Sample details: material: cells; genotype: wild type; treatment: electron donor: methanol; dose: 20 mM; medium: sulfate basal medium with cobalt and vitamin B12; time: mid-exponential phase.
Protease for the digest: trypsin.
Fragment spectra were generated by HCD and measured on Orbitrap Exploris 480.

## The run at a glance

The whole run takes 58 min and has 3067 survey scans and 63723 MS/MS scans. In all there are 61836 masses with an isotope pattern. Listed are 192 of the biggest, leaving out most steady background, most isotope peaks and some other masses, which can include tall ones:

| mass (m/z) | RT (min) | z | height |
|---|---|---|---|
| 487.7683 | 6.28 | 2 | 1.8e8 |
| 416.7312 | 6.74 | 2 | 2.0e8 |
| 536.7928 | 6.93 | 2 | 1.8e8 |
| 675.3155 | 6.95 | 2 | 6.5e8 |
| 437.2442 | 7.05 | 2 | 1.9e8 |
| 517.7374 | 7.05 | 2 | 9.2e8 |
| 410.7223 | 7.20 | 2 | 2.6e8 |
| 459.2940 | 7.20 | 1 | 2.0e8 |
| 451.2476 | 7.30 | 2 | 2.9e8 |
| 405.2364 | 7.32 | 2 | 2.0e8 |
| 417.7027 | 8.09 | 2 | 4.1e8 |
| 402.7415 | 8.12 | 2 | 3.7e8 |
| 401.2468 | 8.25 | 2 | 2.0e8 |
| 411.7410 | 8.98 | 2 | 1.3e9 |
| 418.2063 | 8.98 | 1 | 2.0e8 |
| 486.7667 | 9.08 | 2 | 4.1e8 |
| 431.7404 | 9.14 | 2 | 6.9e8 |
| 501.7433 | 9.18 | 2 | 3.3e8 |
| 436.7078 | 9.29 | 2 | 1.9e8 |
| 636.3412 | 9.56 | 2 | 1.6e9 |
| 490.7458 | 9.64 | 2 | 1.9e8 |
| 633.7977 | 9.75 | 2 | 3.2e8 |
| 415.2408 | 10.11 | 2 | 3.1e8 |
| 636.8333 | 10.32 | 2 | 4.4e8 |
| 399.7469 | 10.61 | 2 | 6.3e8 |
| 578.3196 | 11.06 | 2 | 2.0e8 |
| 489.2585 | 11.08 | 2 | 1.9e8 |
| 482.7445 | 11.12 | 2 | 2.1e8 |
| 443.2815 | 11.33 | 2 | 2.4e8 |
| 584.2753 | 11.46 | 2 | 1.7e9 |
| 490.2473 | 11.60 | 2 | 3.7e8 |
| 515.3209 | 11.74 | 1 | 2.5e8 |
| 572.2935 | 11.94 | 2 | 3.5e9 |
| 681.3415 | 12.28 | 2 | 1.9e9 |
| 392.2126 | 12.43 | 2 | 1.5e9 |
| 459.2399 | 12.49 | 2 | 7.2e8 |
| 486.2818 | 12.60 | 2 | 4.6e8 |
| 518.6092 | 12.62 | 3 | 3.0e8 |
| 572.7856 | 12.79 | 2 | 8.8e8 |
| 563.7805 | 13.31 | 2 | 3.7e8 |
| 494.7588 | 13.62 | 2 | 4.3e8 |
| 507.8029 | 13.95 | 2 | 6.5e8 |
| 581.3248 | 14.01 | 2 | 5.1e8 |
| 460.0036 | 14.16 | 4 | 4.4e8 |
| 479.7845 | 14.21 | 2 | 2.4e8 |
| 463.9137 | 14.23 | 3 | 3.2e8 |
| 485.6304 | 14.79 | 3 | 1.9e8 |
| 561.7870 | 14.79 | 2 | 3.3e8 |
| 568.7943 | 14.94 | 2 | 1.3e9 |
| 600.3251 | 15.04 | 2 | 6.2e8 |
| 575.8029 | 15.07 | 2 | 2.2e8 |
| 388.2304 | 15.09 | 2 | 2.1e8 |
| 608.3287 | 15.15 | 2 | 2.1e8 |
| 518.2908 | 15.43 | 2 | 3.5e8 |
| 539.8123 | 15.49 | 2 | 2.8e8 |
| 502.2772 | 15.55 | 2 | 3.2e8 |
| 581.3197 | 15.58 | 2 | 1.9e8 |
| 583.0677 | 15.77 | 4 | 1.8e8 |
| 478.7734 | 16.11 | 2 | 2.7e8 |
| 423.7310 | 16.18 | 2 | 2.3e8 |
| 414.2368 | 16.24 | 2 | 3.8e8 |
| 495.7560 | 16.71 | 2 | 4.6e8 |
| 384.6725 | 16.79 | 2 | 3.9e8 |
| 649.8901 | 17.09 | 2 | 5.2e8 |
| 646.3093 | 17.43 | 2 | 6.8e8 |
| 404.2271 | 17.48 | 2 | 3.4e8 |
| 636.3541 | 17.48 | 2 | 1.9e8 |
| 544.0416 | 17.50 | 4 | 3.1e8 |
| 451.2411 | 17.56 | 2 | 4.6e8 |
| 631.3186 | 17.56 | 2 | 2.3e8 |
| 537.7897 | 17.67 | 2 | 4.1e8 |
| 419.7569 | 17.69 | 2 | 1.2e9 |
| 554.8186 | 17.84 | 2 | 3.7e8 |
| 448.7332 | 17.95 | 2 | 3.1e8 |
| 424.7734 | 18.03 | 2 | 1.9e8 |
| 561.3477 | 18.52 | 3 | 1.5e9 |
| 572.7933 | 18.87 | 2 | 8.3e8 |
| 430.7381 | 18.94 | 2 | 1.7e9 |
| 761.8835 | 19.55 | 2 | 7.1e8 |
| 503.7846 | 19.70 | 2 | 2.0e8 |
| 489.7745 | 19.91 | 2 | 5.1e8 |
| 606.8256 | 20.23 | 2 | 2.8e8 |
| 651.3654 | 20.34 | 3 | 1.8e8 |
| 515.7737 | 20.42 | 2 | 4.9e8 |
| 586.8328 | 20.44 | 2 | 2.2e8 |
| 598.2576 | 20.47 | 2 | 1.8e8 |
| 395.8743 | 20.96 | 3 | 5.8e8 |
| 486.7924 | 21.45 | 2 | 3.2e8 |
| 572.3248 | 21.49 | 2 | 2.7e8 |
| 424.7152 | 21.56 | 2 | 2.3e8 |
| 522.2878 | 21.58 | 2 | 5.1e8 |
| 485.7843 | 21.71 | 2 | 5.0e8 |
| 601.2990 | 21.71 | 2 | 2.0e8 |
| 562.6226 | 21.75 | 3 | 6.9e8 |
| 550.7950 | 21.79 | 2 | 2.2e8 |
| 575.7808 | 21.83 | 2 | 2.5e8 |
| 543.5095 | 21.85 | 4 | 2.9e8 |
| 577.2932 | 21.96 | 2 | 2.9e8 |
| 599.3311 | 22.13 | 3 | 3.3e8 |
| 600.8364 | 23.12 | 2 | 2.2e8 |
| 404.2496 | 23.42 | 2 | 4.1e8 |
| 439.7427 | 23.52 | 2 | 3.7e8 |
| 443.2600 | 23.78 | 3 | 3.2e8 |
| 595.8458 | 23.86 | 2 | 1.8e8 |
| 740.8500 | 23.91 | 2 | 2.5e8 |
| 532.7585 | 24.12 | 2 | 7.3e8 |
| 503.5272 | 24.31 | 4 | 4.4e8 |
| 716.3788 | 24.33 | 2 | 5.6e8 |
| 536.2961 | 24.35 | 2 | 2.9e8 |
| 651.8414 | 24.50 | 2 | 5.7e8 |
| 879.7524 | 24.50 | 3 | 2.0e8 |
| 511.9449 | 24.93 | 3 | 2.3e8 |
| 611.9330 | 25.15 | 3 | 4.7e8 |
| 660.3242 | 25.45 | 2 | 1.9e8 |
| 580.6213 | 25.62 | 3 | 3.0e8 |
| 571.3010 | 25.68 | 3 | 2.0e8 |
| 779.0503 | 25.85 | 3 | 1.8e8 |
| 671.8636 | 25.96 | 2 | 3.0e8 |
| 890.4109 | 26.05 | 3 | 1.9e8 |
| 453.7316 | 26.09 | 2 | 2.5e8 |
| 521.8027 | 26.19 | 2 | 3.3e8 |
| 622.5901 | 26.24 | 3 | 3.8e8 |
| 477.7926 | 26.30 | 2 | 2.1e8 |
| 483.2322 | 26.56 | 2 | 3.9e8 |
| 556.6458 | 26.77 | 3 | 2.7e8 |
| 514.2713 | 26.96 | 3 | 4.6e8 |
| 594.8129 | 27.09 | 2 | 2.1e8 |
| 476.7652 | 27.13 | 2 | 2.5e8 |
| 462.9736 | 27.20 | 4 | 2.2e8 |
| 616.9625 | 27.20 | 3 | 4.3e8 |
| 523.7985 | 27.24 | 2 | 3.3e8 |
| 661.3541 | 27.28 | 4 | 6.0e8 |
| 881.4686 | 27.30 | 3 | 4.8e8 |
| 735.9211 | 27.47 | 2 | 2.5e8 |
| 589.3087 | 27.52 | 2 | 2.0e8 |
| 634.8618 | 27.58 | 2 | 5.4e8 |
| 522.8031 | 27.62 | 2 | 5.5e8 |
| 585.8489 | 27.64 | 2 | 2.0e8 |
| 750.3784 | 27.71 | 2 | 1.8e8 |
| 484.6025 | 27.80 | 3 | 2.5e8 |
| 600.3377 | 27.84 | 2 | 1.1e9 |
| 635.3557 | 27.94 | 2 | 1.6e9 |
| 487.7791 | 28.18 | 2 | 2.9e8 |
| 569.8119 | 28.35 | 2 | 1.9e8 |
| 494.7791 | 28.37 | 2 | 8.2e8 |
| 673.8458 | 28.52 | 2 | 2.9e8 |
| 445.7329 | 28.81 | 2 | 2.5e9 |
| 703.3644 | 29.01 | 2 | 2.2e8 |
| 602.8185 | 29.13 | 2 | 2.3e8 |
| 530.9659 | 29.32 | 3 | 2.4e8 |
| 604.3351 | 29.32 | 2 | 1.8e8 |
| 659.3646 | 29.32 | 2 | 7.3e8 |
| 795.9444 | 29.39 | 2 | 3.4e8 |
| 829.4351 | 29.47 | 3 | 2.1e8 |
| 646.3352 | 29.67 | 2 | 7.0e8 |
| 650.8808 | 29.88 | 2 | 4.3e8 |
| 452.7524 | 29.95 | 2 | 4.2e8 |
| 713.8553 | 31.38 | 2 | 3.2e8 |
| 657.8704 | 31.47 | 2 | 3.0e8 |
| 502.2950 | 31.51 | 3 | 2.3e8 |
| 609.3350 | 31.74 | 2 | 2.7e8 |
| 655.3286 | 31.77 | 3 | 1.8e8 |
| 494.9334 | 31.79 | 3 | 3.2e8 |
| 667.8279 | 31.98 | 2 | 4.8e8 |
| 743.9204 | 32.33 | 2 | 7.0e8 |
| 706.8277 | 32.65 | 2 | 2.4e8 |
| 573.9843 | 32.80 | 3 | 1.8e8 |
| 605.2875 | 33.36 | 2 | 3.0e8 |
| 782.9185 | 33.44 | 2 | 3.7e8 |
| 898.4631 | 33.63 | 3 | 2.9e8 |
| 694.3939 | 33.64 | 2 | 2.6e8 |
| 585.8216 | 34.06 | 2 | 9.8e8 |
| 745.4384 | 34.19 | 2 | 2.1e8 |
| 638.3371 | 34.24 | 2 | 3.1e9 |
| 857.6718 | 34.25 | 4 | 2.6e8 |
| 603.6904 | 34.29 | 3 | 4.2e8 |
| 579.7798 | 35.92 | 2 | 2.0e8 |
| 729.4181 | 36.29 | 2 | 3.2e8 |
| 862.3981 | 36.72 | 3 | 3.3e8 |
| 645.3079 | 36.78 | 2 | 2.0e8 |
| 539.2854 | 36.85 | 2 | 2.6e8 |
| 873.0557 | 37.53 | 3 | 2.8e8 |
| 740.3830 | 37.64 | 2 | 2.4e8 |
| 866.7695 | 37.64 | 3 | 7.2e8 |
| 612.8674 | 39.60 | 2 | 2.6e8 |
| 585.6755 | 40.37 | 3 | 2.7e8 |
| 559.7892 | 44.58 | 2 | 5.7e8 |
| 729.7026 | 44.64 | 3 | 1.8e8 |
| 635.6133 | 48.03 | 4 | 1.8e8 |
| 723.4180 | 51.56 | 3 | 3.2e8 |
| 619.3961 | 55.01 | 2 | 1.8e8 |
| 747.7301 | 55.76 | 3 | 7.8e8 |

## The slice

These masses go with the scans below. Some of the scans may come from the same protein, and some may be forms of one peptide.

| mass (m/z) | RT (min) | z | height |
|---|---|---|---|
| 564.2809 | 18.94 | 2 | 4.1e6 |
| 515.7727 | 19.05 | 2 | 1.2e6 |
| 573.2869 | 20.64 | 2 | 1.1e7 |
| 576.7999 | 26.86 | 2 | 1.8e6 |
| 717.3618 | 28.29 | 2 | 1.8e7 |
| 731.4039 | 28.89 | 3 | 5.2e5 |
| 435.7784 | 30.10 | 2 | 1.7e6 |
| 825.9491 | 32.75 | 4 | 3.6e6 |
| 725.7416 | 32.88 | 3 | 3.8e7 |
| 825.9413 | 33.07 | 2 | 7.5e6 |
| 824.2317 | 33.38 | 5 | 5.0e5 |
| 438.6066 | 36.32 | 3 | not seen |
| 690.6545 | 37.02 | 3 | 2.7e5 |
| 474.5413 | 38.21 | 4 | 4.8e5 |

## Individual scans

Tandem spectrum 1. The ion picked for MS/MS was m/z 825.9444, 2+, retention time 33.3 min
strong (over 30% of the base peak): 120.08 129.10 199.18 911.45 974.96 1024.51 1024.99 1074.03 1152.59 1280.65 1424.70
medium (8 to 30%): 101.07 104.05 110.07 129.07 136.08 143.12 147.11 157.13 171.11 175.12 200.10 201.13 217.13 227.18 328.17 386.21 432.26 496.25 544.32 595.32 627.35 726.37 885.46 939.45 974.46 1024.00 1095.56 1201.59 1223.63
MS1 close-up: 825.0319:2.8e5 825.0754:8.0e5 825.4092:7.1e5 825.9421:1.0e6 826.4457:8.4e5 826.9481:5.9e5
What each peak is:
y1	175.12
y4	432.26
y5	595.32
y6	726.37
y8	911.45
y10	1095.56
y11	1152.59
y12	1223.63
y13	1280.65
y15	1424.70
b2	227.18
b8	627.35
a2	199.18
int GA	129.07
int LG-CO	143.12
int LG	171.11
int AGA	200.10
int LS	201.13
imm(Q)	101.07
imm(M)	104.05
imm(Y)	136.08
Rank 1: ILGSGAGALGQMYGLSR [99%]
Protein: Aldehyde ferredoxin oxidoreductase (C3Y92_00790, A0A4V0YQC8, Solidesulfovibrio carbinolicus)

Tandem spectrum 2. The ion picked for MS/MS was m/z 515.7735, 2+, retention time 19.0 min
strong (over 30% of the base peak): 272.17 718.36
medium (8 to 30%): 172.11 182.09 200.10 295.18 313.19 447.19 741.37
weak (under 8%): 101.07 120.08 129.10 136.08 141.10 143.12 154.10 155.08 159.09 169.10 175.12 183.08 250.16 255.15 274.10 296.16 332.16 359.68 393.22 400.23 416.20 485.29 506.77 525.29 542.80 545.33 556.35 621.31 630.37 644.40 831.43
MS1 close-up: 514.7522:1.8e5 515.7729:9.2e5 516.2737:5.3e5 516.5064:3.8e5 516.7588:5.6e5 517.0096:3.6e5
What each peak is:
y1	175.12
y2	272.17
y5	621.31
y6	718.36
y6²⁺	359.68
y7	831.43
b2	200.10
b3	313.19
y2-NH3	255.15
b2-H2O	182.09
b2-NH3	183.08
b3-H2O	295.18
b3-NH3	296.16
b4-NH3	393.22
b7-H2O	741.37
a1	101.07
a2	172.11
prec-H2O²⁺	506.77
int PA-CO	141.10
int PA	169.10
int PAY	332.16
int PAYD	447.19
imm(Y)	136.08
Rank 1: QAIPAYDPR [99%]
Protein: Aldehyde ferredoxin oxidoreductase (C3Y92_00790, A0A4V0YQC8, Solidesulfovibrio carbinolicus)

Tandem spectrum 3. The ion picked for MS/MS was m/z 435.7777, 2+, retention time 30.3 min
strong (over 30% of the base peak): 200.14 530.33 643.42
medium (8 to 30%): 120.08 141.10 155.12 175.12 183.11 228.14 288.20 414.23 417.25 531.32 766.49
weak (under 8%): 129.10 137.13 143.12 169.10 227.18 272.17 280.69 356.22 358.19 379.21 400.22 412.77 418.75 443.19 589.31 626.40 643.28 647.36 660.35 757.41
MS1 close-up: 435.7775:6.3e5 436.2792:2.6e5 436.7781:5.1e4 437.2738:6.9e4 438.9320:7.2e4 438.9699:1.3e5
What each peak is:
y1	175.12
y2	288.20
y3	417.25
y4	530.33
y5	643.42
b2	228.14
y3-NH3	400.22
y5-NH3	626.40
a2	200.14
int IL	227.18
int LLE	356.22
Rank 1: NILLEIR [45%]; else NLILEIR [45%]
Protein: Aldehyde ferredoxin oxidoreductase (C3Y92_00790, A0A4V0YQC8, Solidesulfovibrio carbinolicus)

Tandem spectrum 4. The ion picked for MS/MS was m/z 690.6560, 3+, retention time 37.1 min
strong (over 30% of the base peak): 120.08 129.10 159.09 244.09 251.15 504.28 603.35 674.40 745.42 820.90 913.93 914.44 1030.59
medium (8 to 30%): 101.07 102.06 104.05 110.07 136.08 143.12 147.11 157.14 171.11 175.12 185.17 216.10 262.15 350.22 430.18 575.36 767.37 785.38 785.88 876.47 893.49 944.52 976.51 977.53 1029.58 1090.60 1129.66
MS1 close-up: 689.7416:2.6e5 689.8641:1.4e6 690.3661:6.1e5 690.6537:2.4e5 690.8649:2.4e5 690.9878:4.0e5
What each peak is:
y1	175.12
y2	262.15
y4	504.28
y5	603.35
y6	674.40
y7	745.42
y8	876.47
y9	977.53
y15²⁺	785.38
y16²⁺	820.90
y17²⁺	913.93
b2	244.09
b3	430.18
a2	216.10
imm(E)	102.06
imm(M)	104.05
imm(W)	159.09
y15²⁺ M+1	785.88
y17²⁺ M+1	914.44
Rank 1: NEWANNVGGETMAAVIESR + a sodium ion in place of a proton (+21.982 Da) (site open) [90%]
Protein: Aldehyde ferredoxin oxidoreductase (C3Y92_00790, A0A4V0YQC8, Solidesulfovibrio carbinolicus)

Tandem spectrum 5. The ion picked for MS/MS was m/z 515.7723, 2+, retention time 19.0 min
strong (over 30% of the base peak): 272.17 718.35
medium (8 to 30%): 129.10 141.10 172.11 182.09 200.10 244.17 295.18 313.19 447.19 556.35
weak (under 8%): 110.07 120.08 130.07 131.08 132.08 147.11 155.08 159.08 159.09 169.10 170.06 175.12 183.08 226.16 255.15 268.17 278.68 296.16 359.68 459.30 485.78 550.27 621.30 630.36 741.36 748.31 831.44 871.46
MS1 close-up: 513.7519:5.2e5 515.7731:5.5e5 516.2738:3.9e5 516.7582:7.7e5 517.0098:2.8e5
The same precursor as scan 2 and at about the same time. Recurring here: that scan's b2, b3, y1, y2, y5, y6, y6²⁺ and y7.
What each peak is:
y1	175.12
y2	272.17
y4	550.27
y5	621.30
y6	718.35
y6²⁺	359.68
y7	831.44
b2	200.10
b3	313.19
y2-NH3	255.15
b2-H2O	182.09
b2-NH3	183.08
b3-H2O	295.18
b3-NH3	296.16
b7-H2O	741.36
a2	172.11
int PA-CO	141.10
int PA	169.10
int PAYD	447.19
Rank 1: QAIPAYDPR [99%]
Protein: Aldehyde ferredoxin oxidoreductase (C3Y92_00790, A0A4V0YQC8, Solidesulfovibrio carbinolicus)

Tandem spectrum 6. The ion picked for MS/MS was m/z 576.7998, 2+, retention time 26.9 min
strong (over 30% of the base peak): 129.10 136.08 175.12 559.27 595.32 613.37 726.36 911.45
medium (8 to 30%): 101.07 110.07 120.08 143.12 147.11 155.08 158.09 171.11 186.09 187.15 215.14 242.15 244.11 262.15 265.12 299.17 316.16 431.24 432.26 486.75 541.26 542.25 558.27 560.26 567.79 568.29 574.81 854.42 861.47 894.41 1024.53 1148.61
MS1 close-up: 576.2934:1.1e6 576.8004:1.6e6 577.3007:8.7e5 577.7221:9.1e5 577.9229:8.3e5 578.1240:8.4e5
Against scan 1, the neutral mass is about 498.29 Da lighter. The peaks in common include scan 1's y1, y4, y5, y6 and y8.
What each peak is:
y1	175.12
y2	262.15
y4	432.26
y5	595.32
y6	726.36
y7	854.42
y8	911.45
y9	1024.53
b3	242.15
b4	299.17
b6	558.27
y1-NH3	158.09
y8-NH3	894.41
a2	101.07
prec-H2O²⁺	567.79
prec-NH3²⁺	568.29
int LG-CO	143.12
int LG	171.11
int GQ	186.09
imm(Y)	136.08
Rank 1: GALGQMYGLSR [99%]
Protein: Aldehyde ferredoxin oxidoreductase (C3Y92_00790, A0A4V0YQC8, Solidesulfovibrio carbinolicus)

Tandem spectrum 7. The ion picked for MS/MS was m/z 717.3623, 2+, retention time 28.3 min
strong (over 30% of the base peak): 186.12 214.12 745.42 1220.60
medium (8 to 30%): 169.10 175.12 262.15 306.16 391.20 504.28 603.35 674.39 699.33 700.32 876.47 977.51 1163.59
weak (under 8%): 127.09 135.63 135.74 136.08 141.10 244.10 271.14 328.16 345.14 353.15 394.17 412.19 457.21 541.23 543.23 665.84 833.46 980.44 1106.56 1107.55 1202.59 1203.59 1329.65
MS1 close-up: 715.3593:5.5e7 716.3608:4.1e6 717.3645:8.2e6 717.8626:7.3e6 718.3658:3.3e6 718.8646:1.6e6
Compared with scan 4, the neutral mass is about 636.24 Da lighter. Recurring here: scan 4's y1, y2, y4, y5, y6, y7, y8 and y9.
What each peak is:
y1	175.12
y2	262.15
y3	391.20
y4	504.28
y5	603.35
y6	674.39
y7	745.42
y8	876.47
y9	977.51
y10	1106.56
y11	1163.59
y12	1220.60
b2	214.12
b3	271.14
b4	328.16
b5	457.21
y12-H2O	1202.59
b6-NH3	541.23
a2	186.12
int GGE	244.10
int GGET	345.14
y12-H2O M+1	1203.59
Rank 1: NVGGETMAAVIESR [99%]
Protein: Aldehyde ferredoxin oxidoreductase (C3Y92_00790, A0A4V0YQC8, Solidesulfovibrio carbinolicus)

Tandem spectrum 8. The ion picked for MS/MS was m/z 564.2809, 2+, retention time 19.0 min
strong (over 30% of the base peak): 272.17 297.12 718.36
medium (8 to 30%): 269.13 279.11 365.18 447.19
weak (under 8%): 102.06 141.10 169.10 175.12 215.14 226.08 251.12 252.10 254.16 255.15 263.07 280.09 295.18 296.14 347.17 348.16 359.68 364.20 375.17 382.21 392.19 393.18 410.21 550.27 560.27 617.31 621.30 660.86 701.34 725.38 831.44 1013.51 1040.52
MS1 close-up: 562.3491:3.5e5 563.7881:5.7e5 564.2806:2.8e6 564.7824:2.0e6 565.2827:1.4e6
Against scan 2, this peptide measures about 97.01 Da heavier. Recurring here: scan 2's y1, y2, y5, y6, y6²⁺ and y7. Moved by the same mass: that scan's b2 to 297.12 (b3 here), b3 to 410.21 (b4 here).
What each peak is:
y1	175.12
y2	272.17
y4	550.27
y5	621.30
y6	718.36
y6²⁺	359.68
y7	831.44
b2	226.08
b3	297.12
b4	410.21
y2-H2O	254.16
y2-NH3	255.15
y9-NH3	1013.51
b3-H2O	279.11
b3-NH3	280.09
b4-H2O	392.19
b4-NH3	393.18
a3	269.13
a4	382.21
int PA-CO	141.10
int PA	169.10
int PAYD	447.19
Rank 1: N[-17.0265]QAIPAYDPR [50%]; else NQ[-17.0265]AIPAYDPR [20%]; else something else [30%]
Protein: Aldehyde ferredoxin oxidoreductase (C3Y92_00790, A0A4V0YQC8, Solidesulfovibrio carbinolicus), if the peptide is right

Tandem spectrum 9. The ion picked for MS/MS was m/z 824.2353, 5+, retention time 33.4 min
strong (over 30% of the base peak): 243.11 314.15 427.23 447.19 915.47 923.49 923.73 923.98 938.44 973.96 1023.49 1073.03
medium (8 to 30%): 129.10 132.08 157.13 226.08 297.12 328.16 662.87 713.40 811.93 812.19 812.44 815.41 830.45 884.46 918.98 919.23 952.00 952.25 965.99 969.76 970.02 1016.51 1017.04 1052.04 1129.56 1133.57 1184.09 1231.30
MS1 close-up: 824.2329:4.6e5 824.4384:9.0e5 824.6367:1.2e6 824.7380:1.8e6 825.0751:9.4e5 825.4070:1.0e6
What each peak is:
y18²⁺	915.47
y19²⁺	965.99
y20²⁺	1016.51
y21²⁺	1052.04
y22²⁺	1133.57
y23²⁺	1184.09
b2	243.11
b3	314.15
b4	427.23
y1-H2O	129.10
b2-NH3	226.08
b3-NH3	297.12
int PAYD	447.19
Rank 1: NQAIPAYDPRAVKGVGLTYATTPMGADHTAGYAVATNILK [90%]
Protein: Aldehyde ferredoxin oxidoreductase (C3Y92_00790, A0A4V0YQC8, Solidesulfovibrio carbinolicus)

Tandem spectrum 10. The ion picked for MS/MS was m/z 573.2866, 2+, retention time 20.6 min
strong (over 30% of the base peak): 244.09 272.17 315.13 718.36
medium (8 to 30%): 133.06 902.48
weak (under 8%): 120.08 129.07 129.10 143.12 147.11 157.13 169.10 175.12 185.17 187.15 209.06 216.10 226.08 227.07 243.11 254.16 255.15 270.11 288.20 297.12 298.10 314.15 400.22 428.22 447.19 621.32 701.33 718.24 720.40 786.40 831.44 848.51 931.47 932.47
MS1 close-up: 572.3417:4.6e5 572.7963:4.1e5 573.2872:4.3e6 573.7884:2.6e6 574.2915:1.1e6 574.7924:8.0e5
Against scan 2, this peptide measures about 115.03 Da heavier. Shared peaks include that scan's y1, y2, y6 and y7. Shifted by that mass: that scan's b2 to 315.13 (b3 here), b3 to 428.22 (b4 here).
What each peak is:
y1	175.12
y2	272.17
y6	718.36
y7	831.44
y8	902.48
b2	244.09
b3	315.13
b4	428.22
y2-H2O	254.16
y2-NH3	255.15
y6-NH3	701.33
b2-H2O	226.08
b2-NH3	227.07
b3-H2O	297.12
b3-NH3	298.10
a2	216.10
a4	400.22
int PA	169.10
int PAYD	447.19
Rank 1: N[+0.9840]QAIPAYDPR [70%]; else NQ[+0.9840]AIPAYDPR [30%]
Protein: Aldehyde ferredoxin oxidoreductase (C3Y92_00790, A0A4V0YQC8, Solidesulfovibrio carbinolicus)

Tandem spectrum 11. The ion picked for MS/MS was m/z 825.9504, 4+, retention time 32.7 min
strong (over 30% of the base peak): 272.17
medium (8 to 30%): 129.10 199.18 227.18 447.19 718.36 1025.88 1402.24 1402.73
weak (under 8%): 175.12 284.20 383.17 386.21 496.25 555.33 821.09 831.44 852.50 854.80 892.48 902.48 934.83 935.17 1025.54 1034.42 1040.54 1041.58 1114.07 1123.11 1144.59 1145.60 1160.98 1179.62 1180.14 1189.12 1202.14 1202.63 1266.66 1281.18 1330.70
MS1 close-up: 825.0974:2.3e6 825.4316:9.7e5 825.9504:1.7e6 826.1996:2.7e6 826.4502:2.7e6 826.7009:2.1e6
Relative to scan 2, the neutral mass is about 2270.24 Da heavier. Shared peaks include that scan's y1, y2, y6 and y7.
What each peak is:
y1	175.12
y2	272.17
y6	718.36
y7	831.44
y8	902.48
y10	1144.59
y19²⁺	1041.58
y20²⁺	1123.11
y23²⁺	1281.18
y26³⁺	934.83
y30³⁺	1025.54
b2	227.18
b3	284.20
y21-H2O²⁺	1179.62
a2	199.18
int PAYD	447.19
y26³⁺ M+1	935.17
y30³⁺ M+1	1025.88
Rank 1: ILGSGAGALGQMYGLSRVPTVKNQAIPAYDPR [90%]
Protein: Aldehyde ferredoxin oxidoreductase (C3Y92_00790, A0A4V0YQC8, Solidesulfovibrio carbinolicus)

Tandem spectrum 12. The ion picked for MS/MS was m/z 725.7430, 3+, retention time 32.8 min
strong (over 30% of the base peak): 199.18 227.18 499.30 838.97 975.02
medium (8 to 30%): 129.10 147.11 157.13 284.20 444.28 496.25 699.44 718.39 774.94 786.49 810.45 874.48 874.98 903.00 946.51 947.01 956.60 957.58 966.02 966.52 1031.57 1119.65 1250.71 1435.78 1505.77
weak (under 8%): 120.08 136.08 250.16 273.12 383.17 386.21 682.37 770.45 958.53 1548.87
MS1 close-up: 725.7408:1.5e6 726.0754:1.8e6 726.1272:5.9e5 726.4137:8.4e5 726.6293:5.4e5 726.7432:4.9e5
Against scan 1, this peptide measures about 524.33 Da heavier. The peaks in common include that scan's b2. Shifted by that mass: that scan's y4 to 956.60 (y9 here), y5 to 1119.65 (y10 here), y6 to 1250.71 (y11 here), y8 to 1435.78 (y13 here).
What each peak is:
y1	147.11
y4	444.28
y7	786.49
y9	956.60
y10	1119.65
y11	1250.71
y13	1435.78
y13²⁺	718.39
y14	1548.87
y14²⁺	774.94
y15²⁺	810.45
y16²⁺	838.97
y17²⁺	874.48
y18²⁺	903.00
y19²⁺	946.51
y20²⁺	975.02
y21²⁺	1031.57
b2	227.18
b3	284.20
y1-H2O	129.10
y20-H2O²⁺	966.02
y20-NH3²⁺	966.52
a2	199.18
int GSGA	273.12
imm(Y)	136.08
y17²⁺ M+1	874.98
y19²⁺ M+1	947.01
Rank 1: ILGSGAGALGQMYGLSRVPTVK [99%]
Protein: Aldehyde ferredoxin oxidoreductase (C3Y92_00790, A0A4V0YQC8, Solidesulfovibrio carbinolicus)

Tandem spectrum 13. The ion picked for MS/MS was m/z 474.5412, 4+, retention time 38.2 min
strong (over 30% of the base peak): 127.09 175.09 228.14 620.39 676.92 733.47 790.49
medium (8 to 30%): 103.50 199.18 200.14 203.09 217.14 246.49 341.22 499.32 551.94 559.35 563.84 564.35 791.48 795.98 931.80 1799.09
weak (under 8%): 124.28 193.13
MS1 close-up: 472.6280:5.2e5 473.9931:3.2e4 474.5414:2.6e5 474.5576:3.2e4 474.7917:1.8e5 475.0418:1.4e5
What each peak is:
y9²⁺	499.32
y10²⁺	563.84
y11²⁺	620.39
y12²⁺	676.92
y13²⁺	733.47
y14²⁺	790.49
b2	203.09
a2	175.09
int LN-CO	200.14
int LN	228.14
int LNL	341.22
Rank 1: AMLNLILEIRKGTPLGR [90%]
Protein: Aldehyde ferredoxin oxidoreductase (C3Y92_00790, A0A4V0YQC8, Solidesulfovibrio carbinolicus)

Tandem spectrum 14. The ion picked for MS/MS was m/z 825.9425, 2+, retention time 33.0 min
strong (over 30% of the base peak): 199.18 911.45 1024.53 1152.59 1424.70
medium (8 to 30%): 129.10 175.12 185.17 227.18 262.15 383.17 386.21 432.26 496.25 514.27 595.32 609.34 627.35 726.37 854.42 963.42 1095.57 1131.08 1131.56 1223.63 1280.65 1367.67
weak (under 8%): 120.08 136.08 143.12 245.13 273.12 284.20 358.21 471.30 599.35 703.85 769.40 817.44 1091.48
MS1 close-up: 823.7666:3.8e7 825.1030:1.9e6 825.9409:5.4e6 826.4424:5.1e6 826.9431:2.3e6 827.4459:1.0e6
Same precursor as scan 1 and at about the same time. The peaks in common include scan 1's y5, y6, y8, y10, y11, y12, y13 and y15.
What each peak is:
y1	175.12
y2	262.15
y4	432.26
y5	595.32
y6	726.37
y7	854.42
y8	911.45
y9	1024.53
y10	1095.57
y11	1152.59
y12	1223.63
y13	1280.65
y14	1367.67
y15	1424.70
y16²⁺	769.40
b2	227.18
b3	284.20
b8	627.35
y2-NH3	245.13
y3-NH3	358.21
y15-H2O²⁺	703.85
b8-H2O	609.34
a2	199.18
a8	599.35
int GSGA	273.12
imm(Y)	136.08
Rank 1: ILGSGAGALGQMYGLSR [99%]
Protein: Aldehyde ferredoxin oxidoreductase (C3Y92_00790, A0A4V0YQC8, Solidesulfovibrio carbinolicus)

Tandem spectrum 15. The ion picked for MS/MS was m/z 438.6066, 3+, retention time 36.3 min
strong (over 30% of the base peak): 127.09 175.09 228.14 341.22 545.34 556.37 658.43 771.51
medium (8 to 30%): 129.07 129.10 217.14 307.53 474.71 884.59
What each peak is:
y4	545.34
y5	658.43
y6	771.51
y7	884.59
y9²⁺	556.37
y1-H2O	129.10
a2	175.09
int LN	228.14
int LNL	341.22
Rank 1: AMLNLILEIRK [99%]
Protein: Aldehyde ferredoxin oxidoreductase (C3Y92_00790, A0A4V0YQC8, Solidesulfovibrio carbinolicus)

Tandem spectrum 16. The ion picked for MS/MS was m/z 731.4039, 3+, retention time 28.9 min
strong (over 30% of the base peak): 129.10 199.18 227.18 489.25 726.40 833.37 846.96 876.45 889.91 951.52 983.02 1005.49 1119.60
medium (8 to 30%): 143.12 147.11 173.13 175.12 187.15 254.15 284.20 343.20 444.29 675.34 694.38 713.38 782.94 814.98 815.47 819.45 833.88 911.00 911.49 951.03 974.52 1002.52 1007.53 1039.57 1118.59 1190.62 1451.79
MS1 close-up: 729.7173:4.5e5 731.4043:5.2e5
What each peak is:
y1	147.11
y4	444.29
y13	1451.79
y13²⁺	726.40
y14²⁺	782.94
y16²⁺	846.96
y18²⁺	911.00
y20²⁺	983.02
y21²⁺	1039.57
b2	227.18
b3	284.20
y1-H2O	129.10
y20-CH4SO²⁺	951.03
y20-NH3²⁺	974.52
a2	199.18
Rank 1: ILGSGAGALGQM[+15.9949]YGLSRVPTVK with an M+1 precursor [90%]
Protein: Aldehyde ferredoxin oxidoreductase (C3Y92_00790, A0A4V0YQC8, Solidesulfovibrio carbinolicus)

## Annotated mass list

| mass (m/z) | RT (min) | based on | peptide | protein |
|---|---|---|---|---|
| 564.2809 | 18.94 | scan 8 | N[-17.0265]QAIPAYDPR (uncertain) | Aldehyde ferredoxin oxidoreductase (A0A4V0YQC8), if the peptide is right |
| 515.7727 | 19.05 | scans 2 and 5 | QAIPAYDPR | Aldehyde ferredoxin oxidoreductase (A0A4V0YQC8) |
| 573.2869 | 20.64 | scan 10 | N[+0.9840]QAIPAYDPR (site uncertain) | Aldehyde ferredoxin oxidoreductase (A0A4V0YQC8) |
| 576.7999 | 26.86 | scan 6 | GALGQMYGLSR | Aldehyde ferredoxin oxidoreductase (A0A4V0YQC8) |
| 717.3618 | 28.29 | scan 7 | NVGGETMAAVIESR | Aldehyde ferredoxin oxidoreductase (A0A4V0YQC8) |
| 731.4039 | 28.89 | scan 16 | ILGSGAGALGQM[+15.9949]YGLSRVPTVK with an M+1 precursor | Aldehyde ferredoxin oxidoreductase (A0A4V0YQC8) |
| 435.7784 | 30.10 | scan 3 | NILLEIR (I or L uncertain) | Aldehyde ferredoxin oxidoreductase (A0A4V0YQC8) |
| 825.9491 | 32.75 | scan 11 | ILGSGAGALGQMYGLSRVPTVKNQAIPAYDPR | Aldehyde ferredoxin oxidoreductase (A0A4V0YQC8) |
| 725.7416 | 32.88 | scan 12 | ILGSGAGALGQMYGLSRVPTVK | Aldehyde ferredoxin oxidoreductase (A0A4V0YQC8) |
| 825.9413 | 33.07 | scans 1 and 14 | ILGSGAGALGQMYGLSR | Aldehyde ferredoxin oxidoreductase (A0A4V0YQC8) |
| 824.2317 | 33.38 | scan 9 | NQAIPAYDPRAVKGVGLTYATTPMGADHTAGYAVATNILK | Aldehyde ferredoxin oxidoreductase (A0A4V0YQC8) |
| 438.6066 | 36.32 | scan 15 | AMLNLILEIRK | Aldehyde ferredoxin oxidoreductase (A0A4V0YQC8) |
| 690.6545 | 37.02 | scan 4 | NEWANNVGGETMAAVIESR with a sodium ion in place of a proton (+21.982 Da); the site is not settled | Aldehyde ferredoxin oxidoreductase (A0A4V0YQC8) |
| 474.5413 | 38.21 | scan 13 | AMLNLILEIRKGTPLGR | Aldehyde ferredoxin oxidoreductase (A0A4V0YQC8) |

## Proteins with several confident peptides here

- Scans 1, 2, 3, 4, 5, 6, 7, 9, 10, 11, 12, 13, 14, 15 and 16: 12 peptides of Aldehyde ferredoxin oxidoreductase (C3Y92_00790, A0A4V0YQC8, Solidesulfovibrio carbinolicus). These scans cover residues 268-286 and 375-453 of its 575 residues. Scan 8 may belong here too.